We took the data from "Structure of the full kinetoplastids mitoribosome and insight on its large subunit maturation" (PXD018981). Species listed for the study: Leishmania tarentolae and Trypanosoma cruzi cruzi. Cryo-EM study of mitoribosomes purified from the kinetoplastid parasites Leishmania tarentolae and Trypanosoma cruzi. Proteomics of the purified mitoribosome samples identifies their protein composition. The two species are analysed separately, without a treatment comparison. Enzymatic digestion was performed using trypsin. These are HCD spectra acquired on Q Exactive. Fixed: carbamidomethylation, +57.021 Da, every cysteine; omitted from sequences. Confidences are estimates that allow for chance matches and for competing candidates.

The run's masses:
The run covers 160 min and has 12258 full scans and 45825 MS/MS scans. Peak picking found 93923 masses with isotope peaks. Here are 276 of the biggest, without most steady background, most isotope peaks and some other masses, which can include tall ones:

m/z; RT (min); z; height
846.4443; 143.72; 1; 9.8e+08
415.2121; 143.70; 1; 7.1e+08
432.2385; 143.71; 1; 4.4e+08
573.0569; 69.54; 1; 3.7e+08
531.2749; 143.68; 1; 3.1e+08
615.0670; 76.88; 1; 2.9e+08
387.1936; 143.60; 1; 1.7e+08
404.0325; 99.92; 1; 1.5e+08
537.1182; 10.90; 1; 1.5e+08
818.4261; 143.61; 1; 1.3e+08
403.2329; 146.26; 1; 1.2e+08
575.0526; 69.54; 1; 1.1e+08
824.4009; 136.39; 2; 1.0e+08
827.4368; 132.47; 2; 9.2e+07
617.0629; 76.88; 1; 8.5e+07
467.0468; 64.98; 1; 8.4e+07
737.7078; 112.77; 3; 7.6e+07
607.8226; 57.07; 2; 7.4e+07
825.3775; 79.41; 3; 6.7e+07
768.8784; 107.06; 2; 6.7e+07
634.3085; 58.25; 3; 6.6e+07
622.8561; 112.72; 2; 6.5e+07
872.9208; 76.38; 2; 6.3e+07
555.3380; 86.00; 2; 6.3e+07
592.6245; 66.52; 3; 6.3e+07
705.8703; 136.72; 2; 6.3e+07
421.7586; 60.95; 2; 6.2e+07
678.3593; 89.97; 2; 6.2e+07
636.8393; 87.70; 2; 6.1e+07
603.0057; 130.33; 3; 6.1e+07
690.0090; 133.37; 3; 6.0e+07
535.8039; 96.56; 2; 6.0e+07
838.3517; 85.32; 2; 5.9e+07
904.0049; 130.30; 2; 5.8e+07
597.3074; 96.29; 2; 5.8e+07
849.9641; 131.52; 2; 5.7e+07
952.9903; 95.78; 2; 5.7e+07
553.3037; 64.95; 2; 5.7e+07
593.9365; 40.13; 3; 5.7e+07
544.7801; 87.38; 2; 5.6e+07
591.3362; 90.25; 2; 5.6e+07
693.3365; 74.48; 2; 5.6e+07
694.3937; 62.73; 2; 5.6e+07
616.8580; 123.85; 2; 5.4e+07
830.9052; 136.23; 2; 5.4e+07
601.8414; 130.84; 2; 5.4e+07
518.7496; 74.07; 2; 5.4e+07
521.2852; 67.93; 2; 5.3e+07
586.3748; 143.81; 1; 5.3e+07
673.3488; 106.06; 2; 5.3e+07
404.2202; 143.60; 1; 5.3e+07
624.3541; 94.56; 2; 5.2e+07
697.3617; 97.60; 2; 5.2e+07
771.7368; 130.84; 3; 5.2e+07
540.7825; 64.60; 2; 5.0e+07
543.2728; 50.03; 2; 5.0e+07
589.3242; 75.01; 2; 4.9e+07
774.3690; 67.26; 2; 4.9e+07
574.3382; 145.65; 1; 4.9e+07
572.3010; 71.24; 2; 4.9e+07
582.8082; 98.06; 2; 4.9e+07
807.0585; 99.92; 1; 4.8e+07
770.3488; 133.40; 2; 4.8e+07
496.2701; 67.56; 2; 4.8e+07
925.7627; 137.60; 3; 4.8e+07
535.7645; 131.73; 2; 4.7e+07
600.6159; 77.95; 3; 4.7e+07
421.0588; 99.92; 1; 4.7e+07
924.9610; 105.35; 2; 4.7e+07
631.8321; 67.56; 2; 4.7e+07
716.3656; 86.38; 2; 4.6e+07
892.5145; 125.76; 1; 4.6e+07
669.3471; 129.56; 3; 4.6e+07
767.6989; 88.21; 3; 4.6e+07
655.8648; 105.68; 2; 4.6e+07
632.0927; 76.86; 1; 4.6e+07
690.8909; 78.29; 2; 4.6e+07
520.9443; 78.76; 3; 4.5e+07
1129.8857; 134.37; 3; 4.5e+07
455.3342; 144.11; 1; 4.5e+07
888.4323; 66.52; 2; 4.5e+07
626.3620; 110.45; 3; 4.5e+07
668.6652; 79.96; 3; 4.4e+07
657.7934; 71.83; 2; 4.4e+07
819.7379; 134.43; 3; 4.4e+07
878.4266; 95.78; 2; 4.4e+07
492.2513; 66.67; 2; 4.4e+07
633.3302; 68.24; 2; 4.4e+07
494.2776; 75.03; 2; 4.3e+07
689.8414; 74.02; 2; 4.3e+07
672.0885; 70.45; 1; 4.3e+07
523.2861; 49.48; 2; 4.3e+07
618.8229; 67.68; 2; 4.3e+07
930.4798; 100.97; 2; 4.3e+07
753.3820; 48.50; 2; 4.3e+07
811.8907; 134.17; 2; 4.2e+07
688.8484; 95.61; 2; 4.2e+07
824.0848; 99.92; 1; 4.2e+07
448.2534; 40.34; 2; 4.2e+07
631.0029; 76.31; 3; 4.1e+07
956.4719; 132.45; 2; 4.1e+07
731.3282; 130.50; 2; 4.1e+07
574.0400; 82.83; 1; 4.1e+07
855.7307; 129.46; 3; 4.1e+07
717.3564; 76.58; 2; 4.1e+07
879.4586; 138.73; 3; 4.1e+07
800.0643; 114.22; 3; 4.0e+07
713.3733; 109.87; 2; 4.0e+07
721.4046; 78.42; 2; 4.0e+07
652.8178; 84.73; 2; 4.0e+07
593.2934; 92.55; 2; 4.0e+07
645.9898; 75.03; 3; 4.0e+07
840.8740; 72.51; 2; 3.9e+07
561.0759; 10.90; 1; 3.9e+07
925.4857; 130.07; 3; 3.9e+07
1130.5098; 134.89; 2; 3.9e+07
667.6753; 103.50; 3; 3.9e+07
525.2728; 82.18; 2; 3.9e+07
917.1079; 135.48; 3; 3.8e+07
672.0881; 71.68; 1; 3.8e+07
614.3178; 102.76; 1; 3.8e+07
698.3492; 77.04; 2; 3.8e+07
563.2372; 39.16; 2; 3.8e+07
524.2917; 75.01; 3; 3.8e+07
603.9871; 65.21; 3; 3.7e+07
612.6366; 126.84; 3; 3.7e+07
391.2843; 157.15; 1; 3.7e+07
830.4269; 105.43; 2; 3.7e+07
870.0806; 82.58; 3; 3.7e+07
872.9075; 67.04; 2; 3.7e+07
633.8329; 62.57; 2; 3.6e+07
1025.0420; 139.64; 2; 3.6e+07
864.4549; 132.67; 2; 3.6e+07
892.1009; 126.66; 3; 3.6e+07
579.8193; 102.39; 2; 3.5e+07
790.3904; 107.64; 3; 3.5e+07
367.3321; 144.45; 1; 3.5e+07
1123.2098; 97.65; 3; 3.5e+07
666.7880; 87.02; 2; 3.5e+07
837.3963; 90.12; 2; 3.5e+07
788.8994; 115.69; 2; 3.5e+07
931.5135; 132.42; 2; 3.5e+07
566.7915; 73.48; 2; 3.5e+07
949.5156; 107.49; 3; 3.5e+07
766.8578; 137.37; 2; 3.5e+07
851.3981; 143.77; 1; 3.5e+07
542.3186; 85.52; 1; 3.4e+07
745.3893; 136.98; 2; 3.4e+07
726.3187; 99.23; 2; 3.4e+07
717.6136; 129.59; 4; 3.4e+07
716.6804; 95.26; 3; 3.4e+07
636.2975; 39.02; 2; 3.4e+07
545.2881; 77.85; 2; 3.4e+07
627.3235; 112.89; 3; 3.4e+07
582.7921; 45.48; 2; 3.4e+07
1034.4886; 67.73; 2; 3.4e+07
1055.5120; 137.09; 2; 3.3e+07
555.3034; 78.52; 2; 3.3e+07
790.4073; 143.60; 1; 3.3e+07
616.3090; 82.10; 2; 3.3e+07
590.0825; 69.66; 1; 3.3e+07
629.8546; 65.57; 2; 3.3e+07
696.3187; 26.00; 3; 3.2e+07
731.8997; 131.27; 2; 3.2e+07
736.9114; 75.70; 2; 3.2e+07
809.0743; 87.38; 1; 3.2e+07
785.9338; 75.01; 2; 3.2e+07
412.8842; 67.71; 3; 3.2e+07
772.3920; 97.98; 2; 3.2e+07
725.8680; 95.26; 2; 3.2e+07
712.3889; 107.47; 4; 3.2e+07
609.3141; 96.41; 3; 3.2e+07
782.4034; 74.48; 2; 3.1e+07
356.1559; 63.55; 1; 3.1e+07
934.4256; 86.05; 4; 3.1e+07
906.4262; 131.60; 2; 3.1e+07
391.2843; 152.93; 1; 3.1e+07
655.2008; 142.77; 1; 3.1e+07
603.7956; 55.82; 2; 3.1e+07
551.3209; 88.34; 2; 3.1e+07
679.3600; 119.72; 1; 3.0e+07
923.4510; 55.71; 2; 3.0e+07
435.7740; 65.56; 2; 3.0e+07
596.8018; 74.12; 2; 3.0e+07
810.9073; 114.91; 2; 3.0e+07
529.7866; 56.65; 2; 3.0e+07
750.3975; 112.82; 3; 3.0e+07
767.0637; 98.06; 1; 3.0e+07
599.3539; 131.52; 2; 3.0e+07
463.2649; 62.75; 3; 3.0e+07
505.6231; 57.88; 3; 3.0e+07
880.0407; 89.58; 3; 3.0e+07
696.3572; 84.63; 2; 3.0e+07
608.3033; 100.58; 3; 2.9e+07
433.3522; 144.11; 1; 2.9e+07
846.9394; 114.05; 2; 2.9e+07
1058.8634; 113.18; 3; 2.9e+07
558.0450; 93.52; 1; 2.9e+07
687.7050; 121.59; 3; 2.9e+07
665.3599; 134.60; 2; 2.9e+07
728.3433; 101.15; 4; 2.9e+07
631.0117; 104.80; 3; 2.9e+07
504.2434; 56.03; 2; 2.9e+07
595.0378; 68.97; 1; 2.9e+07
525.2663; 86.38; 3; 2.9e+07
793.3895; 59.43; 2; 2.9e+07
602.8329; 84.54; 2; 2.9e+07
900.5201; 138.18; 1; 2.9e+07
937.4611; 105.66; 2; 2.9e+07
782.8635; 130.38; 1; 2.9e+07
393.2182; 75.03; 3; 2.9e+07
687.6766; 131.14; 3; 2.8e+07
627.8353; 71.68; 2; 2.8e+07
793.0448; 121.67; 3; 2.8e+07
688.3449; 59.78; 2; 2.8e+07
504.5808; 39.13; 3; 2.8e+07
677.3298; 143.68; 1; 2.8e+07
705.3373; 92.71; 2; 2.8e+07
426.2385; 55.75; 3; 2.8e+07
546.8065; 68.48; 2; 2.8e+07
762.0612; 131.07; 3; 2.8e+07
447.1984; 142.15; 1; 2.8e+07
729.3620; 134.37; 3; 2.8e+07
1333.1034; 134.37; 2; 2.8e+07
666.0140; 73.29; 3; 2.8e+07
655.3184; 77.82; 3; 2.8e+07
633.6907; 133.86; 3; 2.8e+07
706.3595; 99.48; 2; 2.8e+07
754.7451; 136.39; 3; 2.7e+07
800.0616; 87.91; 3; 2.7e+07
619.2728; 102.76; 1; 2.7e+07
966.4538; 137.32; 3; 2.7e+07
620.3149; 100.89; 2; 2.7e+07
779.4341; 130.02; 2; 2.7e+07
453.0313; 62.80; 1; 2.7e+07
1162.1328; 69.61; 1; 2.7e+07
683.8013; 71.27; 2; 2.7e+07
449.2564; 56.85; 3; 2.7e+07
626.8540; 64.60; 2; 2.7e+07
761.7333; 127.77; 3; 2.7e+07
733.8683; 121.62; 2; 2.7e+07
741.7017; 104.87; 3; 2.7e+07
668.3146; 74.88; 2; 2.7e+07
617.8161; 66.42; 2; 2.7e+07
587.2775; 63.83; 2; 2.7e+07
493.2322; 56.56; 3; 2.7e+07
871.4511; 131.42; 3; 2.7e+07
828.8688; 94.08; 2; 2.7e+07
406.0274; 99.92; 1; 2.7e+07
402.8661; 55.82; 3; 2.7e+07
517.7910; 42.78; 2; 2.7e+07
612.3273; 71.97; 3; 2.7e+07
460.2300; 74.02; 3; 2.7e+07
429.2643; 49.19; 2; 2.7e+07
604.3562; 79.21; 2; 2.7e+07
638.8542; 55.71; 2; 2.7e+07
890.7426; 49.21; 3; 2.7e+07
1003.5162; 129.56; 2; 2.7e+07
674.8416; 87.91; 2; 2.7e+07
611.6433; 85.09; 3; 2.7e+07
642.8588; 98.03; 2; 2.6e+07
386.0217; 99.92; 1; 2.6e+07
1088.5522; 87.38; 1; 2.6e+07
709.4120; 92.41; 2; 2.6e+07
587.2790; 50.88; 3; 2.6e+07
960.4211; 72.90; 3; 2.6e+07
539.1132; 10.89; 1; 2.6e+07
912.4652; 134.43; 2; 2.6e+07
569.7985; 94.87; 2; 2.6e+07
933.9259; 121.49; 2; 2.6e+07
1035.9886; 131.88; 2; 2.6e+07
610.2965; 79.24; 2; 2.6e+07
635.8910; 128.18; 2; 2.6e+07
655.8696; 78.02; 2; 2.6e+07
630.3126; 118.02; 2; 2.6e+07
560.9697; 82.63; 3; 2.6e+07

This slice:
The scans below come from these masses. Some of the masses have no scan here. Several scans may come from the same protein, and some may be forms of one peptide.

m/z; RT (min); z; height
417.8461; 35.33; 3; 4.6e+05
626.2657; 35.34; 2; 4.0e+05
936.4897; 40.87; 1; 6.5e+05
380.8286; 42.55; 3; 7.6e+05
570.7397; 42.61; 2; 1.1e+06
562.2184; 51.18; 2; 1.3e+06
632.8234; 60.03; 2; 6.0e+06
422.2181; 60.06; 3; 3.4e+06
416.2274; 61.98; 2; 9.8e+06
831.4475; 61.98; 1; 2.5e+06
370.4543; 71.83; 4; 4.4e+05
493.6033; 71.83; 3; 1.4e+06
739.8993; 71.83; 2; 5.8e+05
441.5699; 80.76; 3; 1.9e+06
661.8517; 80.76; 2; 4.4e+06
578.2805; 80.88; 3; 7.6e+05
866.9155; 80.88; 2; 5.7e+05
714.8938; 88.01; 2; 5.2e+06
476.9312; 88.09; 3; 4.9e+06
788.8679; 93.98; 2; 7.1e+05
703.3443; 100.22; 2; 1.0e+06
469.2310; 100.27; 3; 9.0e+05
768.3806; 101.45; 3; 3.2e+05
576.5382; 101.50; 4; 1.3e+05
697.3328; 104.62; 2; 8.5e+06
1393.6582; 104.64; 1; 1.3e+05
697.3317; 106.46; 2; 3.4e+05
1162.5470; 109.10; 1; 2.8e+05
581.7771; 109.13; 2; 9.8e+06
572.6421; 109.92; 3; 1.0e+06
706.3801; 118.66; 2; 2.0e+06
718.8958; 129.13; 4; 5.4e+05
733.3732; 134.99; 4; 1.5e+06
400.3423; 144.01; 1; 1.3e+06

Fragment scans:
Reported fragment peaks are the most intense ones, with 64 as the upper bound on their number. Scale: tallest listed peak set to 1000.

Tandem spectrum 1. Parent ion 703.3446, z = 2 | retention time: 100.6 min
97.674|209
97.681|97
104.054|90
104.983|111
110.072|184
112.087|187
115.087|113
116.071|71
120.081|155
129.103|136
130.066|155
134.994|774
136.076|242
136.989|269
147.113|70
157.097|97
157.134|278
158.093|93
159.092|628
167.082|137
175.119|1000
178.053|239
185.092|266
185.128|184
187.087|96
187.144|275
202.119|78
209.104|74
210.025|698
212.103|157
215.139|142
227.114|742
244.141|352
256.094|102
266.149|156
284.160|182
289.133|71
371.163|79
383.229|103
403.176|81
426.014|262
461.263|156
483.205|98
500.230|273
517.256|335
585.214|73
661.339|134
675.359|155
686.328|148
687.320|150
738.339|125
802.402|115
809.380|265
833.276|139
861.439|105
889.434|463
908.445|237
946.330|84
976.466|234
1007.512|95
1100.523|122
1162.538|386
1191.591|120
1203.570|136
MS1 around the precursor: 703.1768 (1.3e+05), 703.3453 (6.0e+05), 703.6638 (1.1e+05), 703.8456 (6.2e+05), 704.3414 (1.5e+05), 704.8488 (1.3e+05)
Proposed peptides:
  SRWSSVWPNMR (99%)
Protein: Treble clef zinc finger domain-containing protein (LtaPh_1803400, A0A640KEX0)
Interpreted peaks: y1 175.119; y6 802.402; y8 976.466; y9 1162.538; b2 244.141; b4 517.256; b7 889.434; b9 1100.523; y1-NH3 158.093; y2-NH3 289.133; y3-NH3 403.176; b2-NH3 227.114; b4-NH3 500.230; b6-NH3 686.328; a7 861.439; immonium M 104.054; immonium R-NH3 112.087; immonium W 159.092

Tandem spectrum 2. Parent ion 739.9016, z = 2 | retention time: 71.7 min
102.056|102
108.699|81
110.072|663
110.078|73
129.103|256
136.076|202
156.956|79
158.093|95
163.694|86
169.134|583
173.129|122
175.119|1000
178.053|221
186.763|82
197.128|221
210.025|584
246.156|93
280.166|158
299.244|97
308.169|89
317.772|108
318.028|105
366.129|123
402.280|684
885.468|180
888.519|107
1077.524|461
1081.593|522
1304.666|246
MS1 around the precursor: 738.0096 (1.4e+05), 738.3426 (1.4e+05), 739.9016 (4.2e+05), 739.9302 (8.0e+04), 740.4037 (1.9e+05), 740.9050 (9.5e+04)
Proposed peptides:
  YDSVIRDIDVKR (90%)
Protein: Treble clef zinc finger domain-containing protein (LtaPh_1803400, A0A640KEX0)
Interpreted peaks: y1 175.119; y3 402.280; b3 366.129; b9 1077.524; b11 1304.666; y1-NH3 158.093; immonium Y 136.076

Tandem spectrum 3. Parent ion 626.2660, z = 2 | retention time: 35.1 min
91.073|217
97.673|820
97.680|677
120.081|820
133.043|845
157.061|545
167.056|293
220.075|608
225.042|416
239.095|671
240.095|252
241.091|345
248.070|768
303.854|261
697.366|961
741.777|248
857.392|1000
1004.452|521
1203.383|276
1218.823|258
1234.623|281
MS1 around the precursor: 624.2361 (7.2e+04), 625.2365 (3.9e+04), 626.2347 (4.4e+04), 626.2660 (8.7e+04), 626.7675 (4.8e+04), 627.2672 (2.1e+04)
Proposed peptides:
  CSFCGSSYRK (90%)
Protein: Treble clef zinc finger domain-containing protein (LtaPh_1803400, A0A640KEX0)
Interpreted peaks: y6 697.366; y7 857.392; y8 1004.452; b2 248.070; a1 133.043; a2 220.075; immonium F 120.081

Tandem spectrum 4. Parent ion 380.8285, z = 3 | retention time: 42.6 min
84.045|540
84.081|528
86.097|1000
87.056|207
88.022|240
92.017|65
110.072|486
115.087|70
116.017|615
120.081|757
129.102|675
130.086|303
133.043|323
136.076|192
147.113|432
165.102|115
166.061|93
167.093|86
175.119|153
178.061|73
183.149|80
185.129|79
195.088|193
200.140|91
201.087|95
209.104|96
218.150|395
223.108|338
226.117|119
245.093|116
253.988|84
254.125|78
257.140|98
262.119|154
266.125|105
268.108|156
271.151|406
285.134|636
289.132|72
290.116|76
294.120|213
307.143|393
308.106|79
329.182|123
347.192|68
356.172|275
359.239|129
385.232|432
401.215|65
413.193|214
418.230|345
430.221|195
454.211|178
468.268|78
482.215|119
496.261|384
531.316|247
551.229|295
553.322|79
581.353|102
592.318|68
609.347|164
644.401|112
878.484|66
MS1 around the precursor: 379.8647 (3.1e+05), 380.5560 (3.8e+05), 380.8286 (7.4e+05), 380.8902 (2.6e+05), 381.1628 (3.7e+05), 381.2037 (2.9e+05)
Proposed peptides:
  FHAGCNFCK (99%)
Protein: Treble clef zinc finger domain-containing protein (LtaPh_1803400, A0A640KEX0)
Interpreted peaks: y1 147.113; y2 307.143; y3 454.211; b2 285.134; b3 356.172; b4 413.193; y1-H2O 129.102; y1-NH3 130.086; y2-H2O 289.132; y2-NH3 290.116; y4-NH3 551.229; a2 257.140; int(HAG) 266.125; immonium K-NH3 84.081; immonium N 87.056; immonium H 110.072; immonium F 120.081; immonium C(cam) 133.043
Probably co-isolated: RNPQLLAEAK (3+), giving y2 218.150; b2 271.151; y3 347.192; y4 418.230; b4 496.261; y5 531.316; b5 609.347; y6 644.401

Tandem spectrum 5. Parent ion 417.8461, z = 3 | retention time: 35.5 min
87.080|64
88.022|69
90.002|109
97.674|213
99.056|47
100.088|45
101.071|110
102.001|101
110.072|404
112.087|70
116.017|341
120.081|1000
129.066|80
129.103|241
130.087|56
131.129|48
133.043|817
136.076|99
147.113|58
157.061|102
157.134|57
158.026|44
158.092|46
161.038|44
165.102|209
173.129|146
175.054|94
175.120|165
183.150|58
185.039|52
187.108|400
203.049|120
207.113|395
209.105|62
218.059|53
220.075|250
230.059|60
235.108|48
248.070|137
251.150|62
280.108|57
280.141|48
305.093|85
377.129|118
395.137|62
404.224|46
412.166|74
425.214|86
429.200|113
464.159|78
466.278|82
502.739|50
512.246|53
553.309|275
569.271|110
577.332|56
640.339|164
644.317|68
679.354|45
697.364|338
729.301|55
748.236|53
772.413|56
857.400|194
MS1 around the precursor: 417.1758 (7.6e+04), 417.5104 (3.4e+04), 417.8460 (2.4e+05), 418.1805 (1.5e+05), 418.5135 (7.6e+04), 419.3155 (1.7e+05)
Same neutral mass as scan 3, in a different charge state and at about the same time. Recurring here: that scan's b2, y6 and y7.
Proposed peptides:
  CSFCGSSYRK (99%)
Protein: Treble clef zinc finger domain-containing protein (LtaPh_1803400, A0A640KEX0)
Interpreted peaks: y1 147.113; y3 466.278; y4 553.309; y5 640.339; y6 697.364; y7 857.400; y7^2 429.200; y8^2 502.739; b2 248.070; b3 395.137; y1-H2O 129.103; y1-NH3 130.087; y6-H2O 679.354; b2-H2O 230.059; b3-H2O 377.129; a1 133.043; a2 220.075; precursor-NH3^3 412.166; int(SF-CO) 207.113; int(CG) 218.059; int(SF) 235.108; int(CGS) 305.093; immonium R-NH3 112.087; immonium F 120.081; immonium Y 136.076

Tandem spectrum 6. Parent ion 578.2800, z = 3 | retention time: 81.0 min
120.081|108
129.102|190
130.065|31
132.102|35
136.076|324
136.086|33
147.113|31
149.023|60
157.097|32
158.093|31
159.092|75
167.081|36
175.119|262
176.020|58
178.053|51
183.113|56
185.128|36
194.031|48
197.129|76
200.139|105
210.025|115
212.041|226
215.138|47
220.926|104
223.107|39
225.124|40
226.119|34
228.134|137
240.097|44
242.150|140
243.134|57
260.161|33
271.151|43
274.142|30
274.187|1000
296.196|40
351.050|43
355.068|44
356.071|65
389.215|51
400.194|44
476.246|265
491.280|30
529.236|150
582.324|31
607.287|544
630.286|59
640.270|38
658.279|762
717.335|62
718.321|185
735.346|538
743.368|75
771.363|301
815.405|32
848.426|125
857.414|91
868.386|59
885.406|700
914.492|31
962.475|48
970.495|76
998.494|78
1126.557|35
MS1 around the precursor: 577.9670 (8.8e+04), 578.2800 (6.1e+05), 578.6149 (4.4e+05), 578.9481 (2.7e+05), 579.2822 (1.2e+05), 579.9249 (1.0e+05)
Proposed peptides:
  RNEEELNIQMSDVR (99%)
Protein: Treble clef zinc finger domain-containing protein (LtaPh_1803400, A0A640KEX0)
Interpreted peaks: y1 175.119; y2 274.187; y3 389.215; y4 476.246; y5 607.287; y6 735.346; y7 848.426; y8 962.475; b2 271.151; b3 400.194; b4 529.236; b5 658.279; b6 771.363; b7 885.406; b8 998.494; b9 1126.557; y1-NH3 158.093; y6-H2O 717.335; y6-NH3 718.321; b5-H2O 640.270; b7-NH3 868.386; a5 630.286; a6 743.368; a7 857.414; a8 970.495; int(LN-CO) 200.139; int(EL-CO) 215.138; int(EL-H2O) 225.124; int(LN) 228.134; int(IQ) 242.150; int(EL) 243.134

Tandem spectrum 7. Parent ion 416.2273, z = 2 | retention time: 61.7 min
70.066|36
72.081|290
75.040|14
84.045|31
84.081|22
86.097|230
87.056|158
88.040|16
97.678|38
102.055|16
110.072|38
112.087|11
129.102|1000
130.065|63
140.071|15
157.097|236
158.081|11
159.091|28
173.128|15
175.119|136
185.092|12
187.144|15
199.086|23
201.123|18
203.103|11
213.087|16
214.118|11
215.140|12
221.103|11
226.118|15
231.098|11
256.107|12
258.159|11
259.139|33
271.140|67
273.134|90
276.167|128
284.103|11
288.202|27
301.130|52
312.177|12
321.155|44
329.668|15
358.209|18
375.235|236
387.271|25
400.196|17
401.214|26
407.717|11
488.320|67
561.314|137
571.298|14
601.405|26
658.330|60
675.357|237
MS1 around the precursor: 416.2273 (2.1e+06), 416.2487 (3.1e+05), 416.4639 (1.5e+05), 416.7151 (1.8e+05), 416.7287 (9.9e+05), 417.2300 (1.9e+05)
Proposed peptides:
  GVNWVTR (99%)
Protein: Treble clef zinc finger domain-containing protein (LtaPh_1803400, A0A640KEX0)
Interpreted peaks: y1 175.119; y2 276.167; y3 375.235; y4 561.314; y5 675.357; b2 157.097; b3 271.140; y2-H2O 258.159; y2-NH3 259.139; y3-NH3 358.209; y5-NH3 658.330; y5-NH3^2 329.668; a2 129.102; precursor-NH3^2 407.717; int(VT-CO) 173.128; int(VT) 201.123; int(VN) 214.118; int(NW-CO) 273.134; int(NW) 301.130; int(VNW) 400.196; immonium V 72.081; immonium N 87.056; immonium R-NH3 112.087; immonium W 159.091

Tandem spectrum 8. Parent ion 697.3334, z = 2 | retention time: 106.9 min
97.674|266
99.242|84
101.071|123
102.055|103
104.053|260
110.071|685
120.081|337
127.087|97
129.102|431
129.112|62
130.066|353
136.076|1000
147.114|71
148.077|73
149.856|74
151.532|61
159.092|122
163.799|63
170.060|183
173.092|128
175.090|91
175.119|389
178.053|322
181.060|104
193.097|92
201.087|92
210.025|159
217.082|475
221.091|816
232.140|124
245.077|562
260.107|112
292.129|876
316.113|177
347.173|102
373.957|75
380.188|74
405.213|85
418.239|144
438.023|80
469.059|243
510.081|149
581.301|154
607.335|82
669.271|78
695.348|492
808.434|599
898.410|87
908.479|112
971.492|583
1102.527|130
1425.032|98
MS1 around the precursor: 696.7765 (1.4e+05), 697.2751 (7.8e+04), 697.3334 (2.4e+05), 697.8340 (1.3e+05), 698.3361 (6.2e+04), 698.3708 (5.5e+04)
Proposed peptides:
  YGAMYLNYSVGR (99%)
Protein: Treble clef zinc finger domain-containing protein (LtaPh_1803400, A0A640KEX0)
Interpreted peaks: y1 175.119; y2 232.140; y4 418.239; y5 581.301; y6 695.348; y7 808.434; y8 971.492; y9 1102.527; b2 221.091; b3 292.129; a2 193.097; int(GAM) 260.107; immonium M 104.053; immonium R 129.112; immonium Y 136.076

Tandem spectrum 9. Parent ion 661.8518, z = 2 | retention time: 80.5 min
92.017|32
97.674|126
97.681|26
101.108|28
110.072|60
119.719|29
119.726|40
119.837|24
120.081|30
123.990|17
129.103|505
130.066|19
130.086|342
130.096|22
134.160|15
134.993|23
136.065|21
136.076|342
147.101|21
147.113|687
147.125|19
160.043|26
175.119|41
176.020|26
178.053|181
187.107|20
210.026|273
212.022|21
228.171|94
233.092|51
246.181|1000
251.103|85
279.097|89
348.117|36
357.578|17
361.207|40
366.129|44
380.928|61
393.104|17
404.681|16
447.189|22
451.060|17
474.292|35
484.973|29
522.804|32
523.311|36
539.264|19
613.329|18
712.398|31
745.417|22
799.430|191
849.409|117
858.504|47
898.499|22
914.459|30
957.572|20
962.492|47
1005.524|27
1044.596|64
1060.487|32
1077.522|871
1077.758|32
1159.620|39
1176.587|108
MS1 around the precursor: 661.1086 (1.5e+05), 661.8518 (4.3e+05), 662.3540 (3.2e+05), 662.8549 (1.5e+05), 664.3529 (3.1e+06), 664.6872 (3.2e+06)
Against scan 2, the neutral mass is about 156.10 Da lighter. Shared peaks include scan 2's b3 and b9. Shifted by that mass: scan 2's y3 to 246.181 (y2 here).
Proposed peptides:
  YDSVIRDIDVK (99%)
Protein: Treble clef zinc finger domain-containing protein (LtaPh_1803400, A0A640KEX0)
Interpreted peaks: y1 147.113; y2 246.181; y3 361.207; y4 474.292; y6 745.417; y7 858.504; y8 957.572; y9 1044.596; y9^2 522.804; y10 1159.620; b2 279.097; b3 366.129; b7 849.409; b8 962.492; b9 1077.522; b9^2 539.264; b10 1176.587; y1-H2O 129.103; y1-NH3 130.086; y2-H2O 228.171; b3-H2O 348.117; b4-H2O 447.189; b9-NH3 1060.487; a2 251.103; int(SV) 187.107; immonium K 101.108; immonium Y 136.076

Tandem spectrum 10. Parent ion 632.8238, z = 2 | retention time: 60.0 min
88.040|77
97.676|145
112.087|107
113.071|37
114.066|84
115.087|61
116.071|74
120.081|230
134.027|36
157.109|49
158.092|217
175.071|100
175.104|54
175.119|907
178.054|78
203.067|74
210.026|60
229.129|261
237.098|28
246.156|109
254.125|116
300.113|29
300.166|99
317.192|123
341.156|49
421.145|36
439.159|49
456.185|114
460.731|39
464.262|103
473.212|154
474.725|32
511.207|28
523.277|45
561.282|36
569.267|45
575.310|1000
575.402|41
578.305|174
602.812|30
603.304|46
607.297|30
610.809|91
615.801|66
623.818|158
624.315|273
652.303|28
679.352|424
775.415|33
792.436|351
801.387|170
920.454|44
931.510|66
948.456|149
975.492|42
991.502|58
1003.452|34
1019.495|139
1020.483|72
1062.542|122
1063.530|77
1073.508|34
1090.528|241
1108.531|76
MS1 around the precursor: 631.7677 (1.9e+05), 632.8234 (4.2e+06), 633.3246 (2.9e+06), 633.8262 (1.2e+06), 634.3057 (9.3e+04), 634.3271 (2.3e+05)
Proposed peptides:
  DSNRLTNFAAR (99%)
Protein: Treble clef zinc finger domain-containing protein (LtaPh_1803400, A0A640KEX0)
Interpreted peaks: y1 175.119; y2 246.156; y3 317.192; y4 464.262; y5 578.305; y6 679.352; y7 792.436; y10^2 575.310; b2 203.067; b4 473.212; b7 801.387; b8 948.456; b9 1019.495; b10 1090.528; y1-H2O 157.109; y1-NH3 158.092; y2-NH3 229.129; y3-NH3 300.166; y5-NH3 561.282; y7-NH3 775.415; y8-NH3 931.510; y9-NH3^2 523.277; b4-NH3 456.185; b5-NH3 569.267; b10-NH3 1073.508; a1 88.040; a2 175.071; a8 920.454; a9 991.502; precursor-H2O^2 623.818; precursor-NH3^2 624.315; immonium R-NH3 112.087; immonium F 120.081

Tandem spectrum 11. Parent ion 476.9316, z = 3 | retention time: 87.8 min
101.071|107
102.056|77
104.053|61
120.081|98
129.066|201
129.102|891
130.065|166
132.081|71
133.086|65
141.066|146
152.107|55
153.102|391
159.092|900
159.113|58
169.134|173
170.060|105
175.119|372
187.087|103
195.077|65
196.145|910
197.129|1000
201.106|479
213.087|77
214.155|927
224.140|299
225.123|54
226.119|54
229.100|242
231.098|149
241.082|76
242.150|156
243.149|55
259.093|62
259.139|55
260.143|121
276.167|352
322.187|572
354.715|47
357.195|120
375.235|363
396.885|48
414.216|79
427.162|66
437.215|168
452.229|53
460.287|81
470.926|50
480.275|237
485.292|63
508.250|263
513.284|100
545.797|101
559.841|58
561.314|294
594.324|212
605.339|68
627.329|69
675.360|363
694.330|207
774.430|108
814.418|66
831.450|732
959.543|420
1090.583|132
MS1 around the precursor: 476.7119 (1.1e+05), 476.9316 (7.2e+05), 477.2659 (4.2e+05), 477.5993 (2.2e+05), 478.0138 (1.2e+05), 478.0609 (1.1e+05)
Relative to scan 7, the neutral mass is about 597.33 Da heavier. Shared peaks include scan 7's y1, y2, y3, y4 and y5.
Proposed peptides:
  QLPMKGVNWVTR (99%)
Protein: Treble clef zinc finger domain-containing protein (LtaPh_1803400, A0A640KEX0)
Interpreted peaks: y1 175.119; y2 276.167; y3 375.235; y4 561.314; y5 675.360; y6 774.430; y7 831.450; y8 959.543; y8^2 480.275; y9 1090.583; y9^2 545.797; y10^2 594.324; b2 242.150; y2-NH3 259.139; y7-NH3 814.418; b2-H2O 224.140; b2-NH3 225.123; b4-H2O 452.229; a1 101.071; a2 214.155; precursor-H2O^3 470.926; int(PM-CO) 201.106; int(PM) 229.100; int(MK) 260.143; int(PMK) 357.195; int(PMKG) 414.216; int(PMKGV) 513.284; int(PMKGVN) 627.329; immonium M 104.053; immonium W 159.092

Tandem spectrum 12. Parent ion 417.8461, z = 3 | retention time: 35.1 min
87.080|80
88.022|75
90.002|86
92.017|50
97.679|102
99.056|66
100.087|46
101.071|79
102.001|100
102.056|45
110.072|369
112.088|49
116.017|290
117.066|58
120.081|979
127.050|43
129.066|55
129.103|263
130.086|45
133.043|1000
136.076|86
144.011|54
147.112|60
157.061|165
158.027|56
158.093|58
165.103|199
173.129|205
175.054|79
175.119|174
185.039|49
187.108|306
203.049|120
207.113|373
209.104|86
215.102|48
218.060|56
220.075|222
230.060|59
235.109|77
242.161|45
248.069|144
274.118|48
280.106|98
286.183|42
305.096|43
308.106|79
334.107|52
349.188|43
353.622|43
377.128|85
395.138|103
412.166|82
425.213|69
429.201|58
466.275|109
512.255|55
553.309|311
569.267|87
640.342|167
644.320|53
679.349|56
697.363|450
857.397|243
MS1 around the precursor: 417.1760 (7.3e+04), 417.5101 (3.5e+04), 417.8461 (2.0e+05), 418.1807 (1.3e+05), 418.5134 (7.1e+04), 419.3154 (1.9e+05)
Same precursor as scan 5 and at about the same time. Recurring here: that scan's b3, y1, y3, y4, y5, y6, y7 and y7^2.
Proposed peptides:
  CSFCGSSYRK (99%)
Protein: Treble clef zinc finger domain-containing protein (LtaPh_1803400, A0A640KEX0)
Interpreted peaks: y1 147.112; y3 466.275; y4 553.309; y5 640.342; y6 697.363; y6^2 349.188; y7 857.397; y7^2 429.201; b2 248.069; b3 395.138; y1-H2O 129.103; y1-NH3 130.086; y2-NH3 286.183; y6-H2O 679.349; b2-H2O 230.060; b3-H2O 377.128; a1 133.043; a2 220.075; precursor-NH3^3 412.166; int(SF-CO) 207.113; int(CG) 218.060; int(SF) 235.109; int(FC) 308.106; immonium R-NH3 112.088; immonium F 120.081; immonium Y 136.076

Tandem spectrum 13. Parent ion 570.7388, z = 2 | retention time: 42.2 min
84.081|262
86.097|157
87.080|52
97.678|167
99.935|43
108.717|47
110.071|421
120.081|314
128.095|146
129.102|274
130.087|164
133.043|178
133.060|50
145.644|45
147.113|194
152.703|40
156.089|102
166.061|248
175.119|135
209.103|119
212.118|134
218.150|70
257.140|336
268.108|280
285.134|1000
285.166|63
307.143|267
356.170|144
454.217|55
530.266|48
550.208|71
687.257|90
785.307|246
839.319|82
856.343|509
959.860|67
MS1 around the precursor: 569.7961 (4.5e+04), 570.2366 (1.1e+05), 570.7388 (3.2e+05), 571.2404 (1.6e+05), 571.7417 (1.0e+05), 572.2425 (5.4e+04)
Same neutral mass as scan 4, at another charge and at about the same time. Recurring here: that scan's b2, b3, y1 and y2.
Proposed peptides:
  FHAGCNFCK (99%)
Protein: Treble clef zinc finger domain-containing protein (LtaPh_1803400, A0A640KEX0)
Interpreted peaks: y1 147.113; y2 307.143; y6 785.307; y7 856.343; b2 285.134; b3 356.170; y1-H2O 129.102; y1-NH3 130.087; y7-NH3 839.319; a2 257.140; int(HA) 209.103; immonium K-NH3 84.081; immonium H 110.071; immonium F 120.081; immonium C(cam) 133.043

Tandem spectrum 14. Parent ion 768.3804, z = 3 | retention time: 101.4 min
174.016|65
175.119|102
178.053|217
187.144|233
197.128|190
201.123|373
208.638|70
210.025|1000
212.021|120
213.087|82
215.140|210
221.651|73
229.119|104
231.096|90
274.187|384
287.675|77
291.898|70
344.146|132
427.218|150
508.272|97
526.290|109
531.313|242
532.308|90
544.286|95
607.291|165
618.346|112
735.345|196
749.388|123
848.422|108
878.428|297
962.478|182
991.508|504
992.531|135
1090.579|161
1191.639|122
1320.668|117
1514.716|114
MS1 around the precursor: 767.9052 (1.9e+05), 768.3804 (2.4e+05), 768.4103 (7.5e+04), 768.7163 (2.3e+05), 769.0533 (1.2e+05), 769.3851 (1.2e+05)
Against scan 6, this peptide measures about 570.30 Da heavier. Recurring here: that scan's y1, y2, y5, y6, y7 and y8.
Proposed peptides:
  DIDVKRNEEELNIQMSDVR (90%)
Protein: Treble clef zinc finger domain-containing protein (LtaPh_1803400, A0A640KEX0)
Interpreted peaks: y1 175.119; y2 274.187; y5 607.291; y6 735.345; y7 848.422; y8 962.478; b2 229.119; b3 344.146; a2 201.123
Probably co-isolated: LTETVLEMSPTSVK (2+), giving b2 215.140; y5 531.313; y6 618.346; y7 749.388; y8 878.428; y9 991.508; y10 1090.579; y12 1320.668

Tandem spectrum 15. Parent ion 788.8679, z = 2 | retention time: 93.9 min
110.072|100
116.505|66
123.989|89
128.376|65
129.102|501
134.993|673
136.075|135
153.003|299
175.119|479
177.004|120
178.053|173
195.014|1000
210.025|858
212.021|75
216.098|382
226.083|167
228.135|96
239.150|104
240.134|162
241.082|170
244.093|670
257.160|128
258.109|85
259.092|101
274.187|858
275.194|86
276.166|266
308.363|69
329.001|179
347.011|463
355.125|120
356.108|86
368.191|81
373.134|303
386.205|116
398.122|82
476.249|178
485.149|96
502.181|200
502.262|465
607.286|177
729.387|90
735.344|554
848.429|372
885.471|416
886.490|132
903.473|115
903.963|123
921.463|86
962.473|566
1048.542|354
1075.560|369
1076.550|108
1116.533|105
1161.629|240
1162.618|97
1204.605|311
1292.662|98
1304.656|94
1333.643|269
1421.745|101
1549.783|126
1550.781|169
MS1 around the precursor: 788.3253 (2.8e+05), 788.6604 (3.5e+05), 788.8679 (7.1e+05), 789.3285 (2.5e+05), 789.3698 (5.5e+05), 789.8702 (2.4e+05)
Relative to scan 6, this peptide measures about 156.10 Da lighter. The peaks in common include scan 6's y1, y2, y4, y5, y6, y7 and y8. Shifted by that mass: that scan's b3 to 244.093 (b2 here), b4 to 373.134 (b3 here), b5 to 502.181 (b4 here).
Proposed peptides:
  NEEELNIQMSDVR (99%)
Protein: Treble clef zinc finger domain-containing protein (LtaPh_1803400, A0A640KEX0)
Interpreted peaks: y1 175.119; y2 274.187; y4 476.249; y5 607.286; y6 735.344; y7 848.429; y8 962.473; y9 1075.560; y10 1204.605; y11 1333.643; b2 244.093; b3 373.134; b4 502.181; y2-NH3 257.160; b2-H2O 226.083; b3-H2O 355.125; b3-NH3 356.108; b4-NH3 485.149; a2 216.098; int(LN) 228.135; int(EE-H2O) 241.082; int(EE) 259.092

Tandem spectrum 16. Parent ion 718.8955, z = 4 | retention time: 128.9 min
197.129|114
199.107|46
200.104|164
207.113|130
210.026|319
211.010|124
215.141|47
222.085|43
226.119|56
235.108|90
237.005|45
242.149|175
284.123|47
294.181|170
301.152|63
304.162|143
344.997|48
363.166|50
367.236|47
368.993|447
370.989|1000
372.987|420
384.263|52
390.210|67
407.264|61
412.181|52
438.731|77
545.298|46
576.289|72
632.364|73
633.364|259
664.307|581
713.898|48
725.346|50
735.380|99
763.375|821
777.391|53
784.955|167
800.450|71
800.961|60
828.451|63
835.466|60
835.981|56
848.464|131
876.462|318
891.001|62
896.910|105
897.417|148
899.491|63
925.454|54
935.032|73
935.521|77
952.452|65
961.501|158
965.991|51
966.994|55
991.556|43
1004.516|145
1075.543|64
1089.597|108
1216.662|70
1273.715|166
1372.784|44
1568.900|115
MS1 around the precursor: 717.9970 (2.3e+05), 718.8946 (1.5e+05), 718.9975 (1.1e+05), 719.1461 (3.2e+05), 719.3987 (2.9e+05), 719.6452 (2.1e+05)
Proposed peptides:
  GRYASEVLQAQTPVVALKEAQPELFK (99%)
Protein: Treble clef zinc finger domain-containing protein (LtaPh_1803400, A0A640KEX0)
Interpreted peaks: y2 294.181; y3 407.264; y5 633.364; y8 961.501; y9 1089.597; y9^2 545.298; y11 1273.715; y12 1372.784; y14 1568.900; y14^2 784.955; y15^2 835.466; y17^2 935.032; b6 664.307; b7 763.375; b8 876.462; b8^2 438.731; b9 1004.516; b10 1075.543; y16-NH3^2 891.001; a7 735.380; a8 848.464; int(AQT) 301.152; int(PVVA) 367.236

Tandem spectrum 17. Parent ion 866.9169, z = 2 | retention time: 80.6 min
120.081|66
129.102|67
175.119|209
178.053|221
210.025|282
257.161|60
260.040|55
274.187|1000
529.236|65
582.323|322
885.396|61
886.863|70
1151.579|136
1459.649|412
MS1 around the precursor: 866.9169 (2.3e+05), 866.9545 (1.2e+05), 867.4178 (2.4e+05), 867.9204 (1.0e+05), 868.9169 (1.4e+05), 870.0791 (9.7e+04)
Same neutral mass as scan 6, at another charge and at about the same time. Recurring here: scan 6's b4, y1 and y2.
Proposed peptides:
  RNEEELNIQMSDVR (90%)
Protein: Treble clef zinc finger domain-containing protein (LtaPh_1803400, A0A640KEX0)
Interpreted peaks: y1 175.119; y2 274.187; b4 529.236; b12 1459.649; y2-NH3 257.161

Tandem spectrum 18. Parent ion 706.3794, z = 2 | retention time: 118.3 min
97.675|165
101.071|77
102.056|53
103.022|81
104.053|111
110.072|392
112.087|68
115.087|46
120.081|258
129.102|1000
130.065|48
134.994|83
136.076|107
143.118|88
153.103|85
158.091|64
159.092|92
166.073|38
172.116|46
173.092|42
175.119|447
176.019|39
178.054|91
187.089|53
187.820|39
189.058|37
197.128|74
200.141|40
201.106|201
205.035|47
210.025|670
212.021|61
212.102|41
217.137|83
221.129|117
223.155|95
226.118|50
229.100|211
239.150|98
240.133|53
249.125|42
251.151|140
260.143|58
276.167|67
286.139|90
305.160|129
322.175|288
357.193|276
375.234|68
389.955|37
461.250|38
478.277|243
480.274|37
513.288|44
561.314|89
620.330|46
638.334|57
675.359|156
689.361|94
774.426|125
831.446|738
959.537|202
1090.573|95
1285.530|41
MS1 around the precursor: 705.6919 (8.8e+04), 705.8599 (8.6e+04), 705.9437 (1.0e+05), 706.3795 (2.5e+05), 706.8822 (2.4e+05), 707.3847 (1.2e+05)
Against scan 11, this peptide measures about 17.03 Da lighter. The peaks in common include that scan's y3, y4, y5, y6, y7, y8, y8^2 and y9.
Proposed peptides:
  (-17.03)-QLPMKGVNWVTR (99%)
Protein: Treble clef zinc finger domain-containing protein (LtaPh_1803400, A0A640KEX0)
Interpreted peaks: y1 175.119; y2 276.167; y3 375.234; y4 561.314; y5 675.359; y6 774.426; y7 831.446; y8 959.537; y8^2 480.274; y9 1090.573; b3 322.175; b6 638.334; y1-NH3 158.091; a2 197.128; int(PMK) 357.193; int(PMKGV) 513.288; immonium Q 101.071; immonium M 104.053; immonium R-NH3 112.087; immonium W 159.092

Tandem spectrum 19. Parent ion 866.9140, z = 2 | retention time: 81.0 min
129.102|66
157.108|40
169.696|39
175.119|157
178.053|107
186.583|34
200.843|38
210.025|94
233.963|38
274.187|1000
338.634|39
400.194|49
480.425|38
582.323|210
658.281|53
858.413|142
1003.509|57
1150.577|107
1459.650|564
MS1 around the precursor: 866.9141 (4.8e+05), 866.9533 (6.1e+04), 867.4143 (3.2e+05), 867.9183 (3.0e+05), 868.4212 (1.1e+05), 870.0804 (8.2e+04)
Same neutral mass as scan 6, in a different charge state and at about the same time. Recurring here: scan 6's b3, b5, y1 and y2.
Proposed peptides:
  RNEEELNIQMSDVR (90%)
Protein: Treble clef zinc finger domain-containing protein (LtaPh_1803400, A0A640KEX0)
Interpreted peaks: y1 175.119; y2 274.187; b3 400.194; b5 658.281; b12 1459.650; y1-H2O 157.108

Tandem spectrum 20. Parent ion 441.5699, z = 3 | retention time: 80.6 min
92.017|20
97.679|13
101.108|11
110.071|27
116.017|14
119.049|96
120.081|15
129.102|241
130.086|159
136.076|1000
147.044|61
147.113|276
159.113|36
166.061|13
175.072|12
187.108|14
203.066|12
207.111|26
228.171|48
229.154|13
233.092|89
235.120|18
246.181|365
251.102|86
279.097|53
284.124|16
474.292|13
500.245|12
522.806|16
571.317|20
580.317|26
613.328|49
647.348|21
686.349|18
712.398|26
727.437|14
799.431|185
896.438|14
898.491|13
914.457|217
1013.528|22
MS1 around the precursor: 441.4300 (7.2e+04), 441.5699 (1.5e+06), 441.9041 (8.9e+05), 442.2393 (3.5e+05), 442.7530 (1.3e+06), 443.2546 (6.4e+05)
Same neutral mass as scan 9, in a different charge state and at about the same time. Shared peaks include scan 9's b2, y1, y2, y4 and y9^2.
Proposed peptides:
  YDSVIRDIDVK (99%)
Protein: Treble clef zinc finger domain-containing protein (LtaPh_1803400, A0A640KEX0)
Interpreted peaks: y1 147.113; y2 246.181; y4 474.292; y9^2 522.806; y10^2 580.317; b2 279.097; y1-H2O 129.102; y1-NH3 130.086; y2-H2O 228.171; y2-NH3 229.154; a2 251.102; int(SV-CO) 159.113; int(DS-CO) 175.072; int(SV) 187.108; int(DS) 203.066; int(RDID) 500.245; immonium K 101.108; immonium Y 136.076

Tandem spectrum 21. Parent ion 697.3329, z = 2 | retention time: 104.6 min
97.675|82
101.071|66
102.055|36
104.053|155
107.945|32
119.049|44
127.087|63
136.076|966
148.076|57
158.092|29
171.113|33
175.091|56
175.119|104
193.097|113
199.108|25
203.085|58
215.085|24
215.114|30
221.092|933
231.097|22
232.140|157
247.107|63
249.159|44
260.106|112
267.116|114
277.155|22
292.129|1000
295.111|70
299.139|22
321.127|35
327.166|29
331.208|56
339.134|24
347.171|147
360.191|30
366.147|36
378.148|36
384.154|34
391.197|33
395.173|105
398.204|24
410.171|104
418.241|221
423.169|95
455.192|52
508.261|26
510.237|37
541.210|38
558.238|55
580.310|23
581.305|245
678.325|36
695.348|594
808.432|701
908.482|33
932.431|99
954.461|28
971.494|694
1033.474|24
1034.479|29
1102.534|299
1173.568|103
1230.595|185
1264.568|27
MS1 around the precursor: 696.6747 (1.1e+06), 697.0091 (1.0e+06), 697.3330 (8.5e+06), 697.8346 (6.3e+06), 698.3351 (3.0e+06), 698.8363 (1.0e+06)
Same precursor as scan 8, but 2 min earlier. The peaks in common include that scan's y1, y2, y4, y5, y6, y7, y8 and y9.
Proposed peptides:
  YGAMYLNYSVGR (99%)
Protein: Treble clef zinc finger domain-containing protein (LtaPh_1803400, A0A640KEX0)
Interpreted peaks: y1 175.119; y2 232.140; y3 331.208; y4 418.241; y5 581.305; y6 695.348; y7 808.432; y8 971.494; y9 1102.534; y10 1173.568; y11 1230.595; b2 221.092; b3 292.129; b4 423.169; y1-NH3 158.092; y2-NH3 215.114; y6-NH3 678.325; y8-NH3 954.461; a2 193.097; a4 395.173; int(AM-CO) 175.091; int(AM) 203.085; int(YL-CO) 249.159; int(GAM) 260.106; int(MY-CO) 267.116; int(YL) 277.155; int(MY) 295.111; int(AMY) 366.147; int(YLN) 391.197; immonium M 104.053; immonium Y 136.076

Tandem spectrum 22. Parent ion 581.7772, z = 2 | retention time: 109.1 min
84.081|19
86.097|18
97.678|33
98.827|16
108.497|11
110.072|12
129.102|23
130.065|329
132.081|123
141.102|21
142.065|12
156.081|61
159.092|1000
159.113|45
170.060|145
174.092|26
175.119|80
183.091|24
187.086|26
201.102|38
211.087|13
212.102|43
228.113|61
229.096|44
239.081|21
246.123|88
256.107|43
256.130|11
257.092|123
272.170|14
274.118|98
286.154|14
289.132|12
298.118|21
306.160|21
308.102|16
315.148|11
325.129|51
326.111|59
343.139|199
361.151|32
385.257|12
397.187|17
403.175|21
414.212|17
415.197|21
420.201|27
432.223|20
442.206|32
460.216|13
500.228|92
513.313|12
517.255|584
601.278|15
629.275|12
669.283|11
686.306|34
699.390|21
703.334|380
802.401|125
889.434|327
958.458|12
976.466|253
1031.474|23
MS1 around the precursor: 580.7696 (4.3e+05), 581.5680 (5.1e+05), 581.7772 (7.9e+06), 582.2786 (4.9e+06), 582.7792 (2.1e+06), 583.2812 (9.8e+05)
Compared with scan 1, the neutral mass is about 243.13 Da lighter. Shared peaks include that scan's y1, y6 and y8. Moved by the same mass: scan 1's b4 to 274.118 (b2 here).
Proposed peptides:
  WSSVWPNMR (99%)
Protein: Treble clef zinc finger domain-containing protein (LtaPh_1803400, A0A640KEX0)
Interpreted peaks: y1 175.119; y2 306.160; y3 420.201; y4 517.255; y5 703.334; y6 802.401; y7 889.434; y8 976.466; b2 274.118; b3 361.151; b4 460.216; y2-NH3 289.132; y3-NH3 403.175; y4-NH3 500.228; y5-NH3 686.306; y8-H2O 958.458; b2-H2O 256.107; b3-H2O 343.139; b4-H2O 442.206; a2 246.123; a4 432.223; int(PN) 212.102; int(VW) 286.154; immonium W 159.092

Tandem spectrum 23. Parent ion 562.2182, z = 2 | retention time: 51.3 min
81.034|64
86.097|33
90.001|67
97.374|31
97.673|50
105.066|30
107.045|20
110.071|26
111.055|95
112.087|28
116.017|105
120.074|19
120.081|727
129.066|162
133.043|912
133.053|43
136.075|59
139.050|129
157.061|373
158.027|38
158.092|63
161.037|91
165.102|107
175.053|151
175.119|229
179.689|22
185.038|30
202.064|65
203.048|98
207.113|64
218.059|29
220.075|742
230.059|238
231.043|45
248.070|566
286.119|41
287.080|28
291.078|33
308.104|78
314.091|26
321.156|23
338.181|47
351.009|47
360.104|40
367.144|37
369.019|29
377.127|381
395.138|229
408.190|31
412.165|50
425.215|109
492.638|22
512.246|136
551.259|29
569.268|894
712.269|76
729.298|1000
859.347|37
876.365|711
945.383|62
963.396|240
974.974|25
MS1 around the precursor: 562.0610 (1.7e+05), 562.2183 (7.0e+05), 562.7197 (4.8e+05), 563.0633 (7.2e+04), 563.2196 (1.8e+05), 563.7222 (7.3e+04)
Compared with scan 5, this peptide measures about 128.09 Da lighter. Recurring here: that scan's b2 and b3. Shifted by that mass: that scan's y3 to 338.181 (y2 here), y4 to 425.215 (y3 here), y5 to 512.246 (y4 here), y6 to 569.268 (y5 here), y7 to 729.298 (y6 here).
Proposed peptides:
  CSFCGSSYR (99%)
Protein: Treble clef zinc finger domain-containing protein (LtaPh_1803400, A0A640KEX0)
Interpreted peaks: y1 175.119; y2 338.181; y3 425.215; y4 512.246; y5 569.268; y6 729.298; y7 876.365; y8 963.396; b2 248.070; b3 395.138; y1-NH3 158.092; y2-NH3 321.156; y3-NH3 408.190; y5-H2O 551.259; y6-NH3 712.269; y7-NH3 859.347; y8-H2O 945.383; b2-H2O 230.059; b3-H2O 377.127; a1 133.043; a2 220.075; a3 367.144; int(CG) 218.059; int(FC) 308.104; immonium R-NH3 112.087; immonium F 120.081; immonium Y 136.075

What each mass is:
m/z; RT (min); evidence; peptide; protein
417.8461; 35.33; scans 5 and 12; CSFCGSSYRK; Treble clef zinc finger domain-containing protein (A0A640KEX0)
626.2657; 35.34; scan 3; CSFCGSSYRK; Treble clef zinc finger domain-containing protein (A0A640KEX0)
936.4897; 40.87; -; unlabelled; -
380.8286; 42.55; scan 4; FHAGCNFCK; Treble clef zinc finger domain-containing protein (A0A640KEX0)
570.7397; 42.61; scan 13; FHAGCNFCK; Treble clef zinc finger domain-containing protein (A0A640KEX0)
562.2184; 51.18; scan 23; CSFCGSSYR; Treble clef zinc finger domain-containing protein (A0A640KEX0)
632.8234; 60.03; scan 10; DSNRLTNFAAR; Treble clef zinc finger domain-containing protein (A0A640KEX0)
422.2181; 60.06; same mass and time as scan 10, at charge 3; DSNRLTNFAAR; Treble clef zinc finger domain-containing protein (A0A640KEX0)
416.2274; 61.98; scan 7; GVNWVTR; Treble clef zinc finger domain-containing protein (A0A640KEX0)
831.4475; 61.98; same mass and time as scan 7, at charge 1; GVNWVTR; Treble clef zinc finger domain-containing protein (A0A640KEX0)
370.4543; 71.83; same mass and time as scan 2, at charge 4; YDSVIRDIDVKR; Treble clef zinc finger domain-containing protein (A0A640KEX0)
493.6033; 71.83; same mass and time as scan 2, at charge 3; YDSVIRDIDVKR; Treble clef zinc finger domain-containing protein (A0A640KEX0)
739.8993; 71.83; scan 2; YDSVIRDIDVKR; Treble clef zinc finger domain-containing protein (A0A640KEX0)
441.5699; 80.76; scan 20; YDSVIRDIDVK; Treble clef zinc finger domain-containing protein (A0A640KEX0)
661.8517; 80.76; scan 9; YDSVIRDIDVK; Treble clef zinc finger domain-containing protein (A0A640KEX0)
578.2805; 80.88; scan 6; RNEEELNIQMSDVR; Treble clef zinc finger domain-containing protein (A0A640KEX0)
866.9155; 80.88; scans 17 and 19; RNEEELNIQMSDVR; Treble clef zinc finger domain-containing protein (A0A640KEX0)
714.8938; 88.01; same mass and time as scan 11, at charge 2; QLPMKGVNWVTR; Treble clef zinc finger domain-containing protein (A0A640KEX0)
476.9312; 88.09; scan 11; QLPMKGVNWVTR; Treble clef zinc finger domain-containing protein (A0A640KEX0)
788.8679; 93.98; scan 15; NEEELNIQMSDVR; Treble clef zinc finger domain-containing protein (A0A640KEX0)
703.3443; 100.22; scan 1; SRWSSVWPNMR; Treble clef zinc finger domain-containing protein (A0A640KEX0)
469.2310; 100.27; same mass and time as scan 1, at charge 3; SRWSSVWPNMR; Treble clef zinc finger domain-containing protein (A0A640KEX0)
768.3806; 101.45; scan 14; DIDVKRNEEELNIQMSDVR; Treble clef zinc finger domain-containing protein (A0A640KEX0)
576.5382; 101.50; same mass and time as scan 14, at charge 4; DIDVKRNEEELNIQMSDVR; Treble clef zinc finger domain-containing protein (A0A640KEX0)
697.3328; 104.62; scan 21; YGAMYLNYSVGR; Treble clef zinc finger domain-containing protein (A0A640KEX0)
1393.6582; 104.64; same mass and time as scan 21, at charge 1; YGAMYLNYSVGR; Treble clef zinc finger domain-containing protein (A0A640KEX0)
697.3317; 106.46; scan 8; YGAMYLNYSVGR; Treble clef zinc finger domain-containing protein (A0A640KEX0)
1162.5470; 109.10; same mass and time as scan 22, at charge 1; WSSVWPNMR; Treble clef zinc finger domain-containing protein (A0A640KEX0)
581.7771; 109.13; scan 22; WSSVWPNMR; Treble clef zinc finger domain-containing protein (A0A640KEX0)
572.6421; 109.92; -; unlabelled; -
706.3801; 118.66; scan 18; (-17.03)-QLPMKGVNWVTR; Treble clef zinc finger domain-containing protein (A0A640KEX0)
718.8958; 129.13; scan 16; GRYASEVLQAQTPVVALKEAQPELFK; Treble clef zinc finger domain-containing protein (A0A640KEX0)
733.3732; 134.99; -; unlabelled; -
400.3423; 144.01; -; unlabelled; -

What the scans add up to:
- Scans 1, 2, 3, 4, 5, 6, 7, 8, 9, 10, 11, 12, 13, 14, 15, 16, 17, 18, 19, 20, 21, 22 and 23: 15 peptides of Treble clef zinc finger domain-containing protein (LtaPh_1803400, A0A640KEX0). These scans cover residues 17-87, 98-107 and 115-149 of its 259 residues.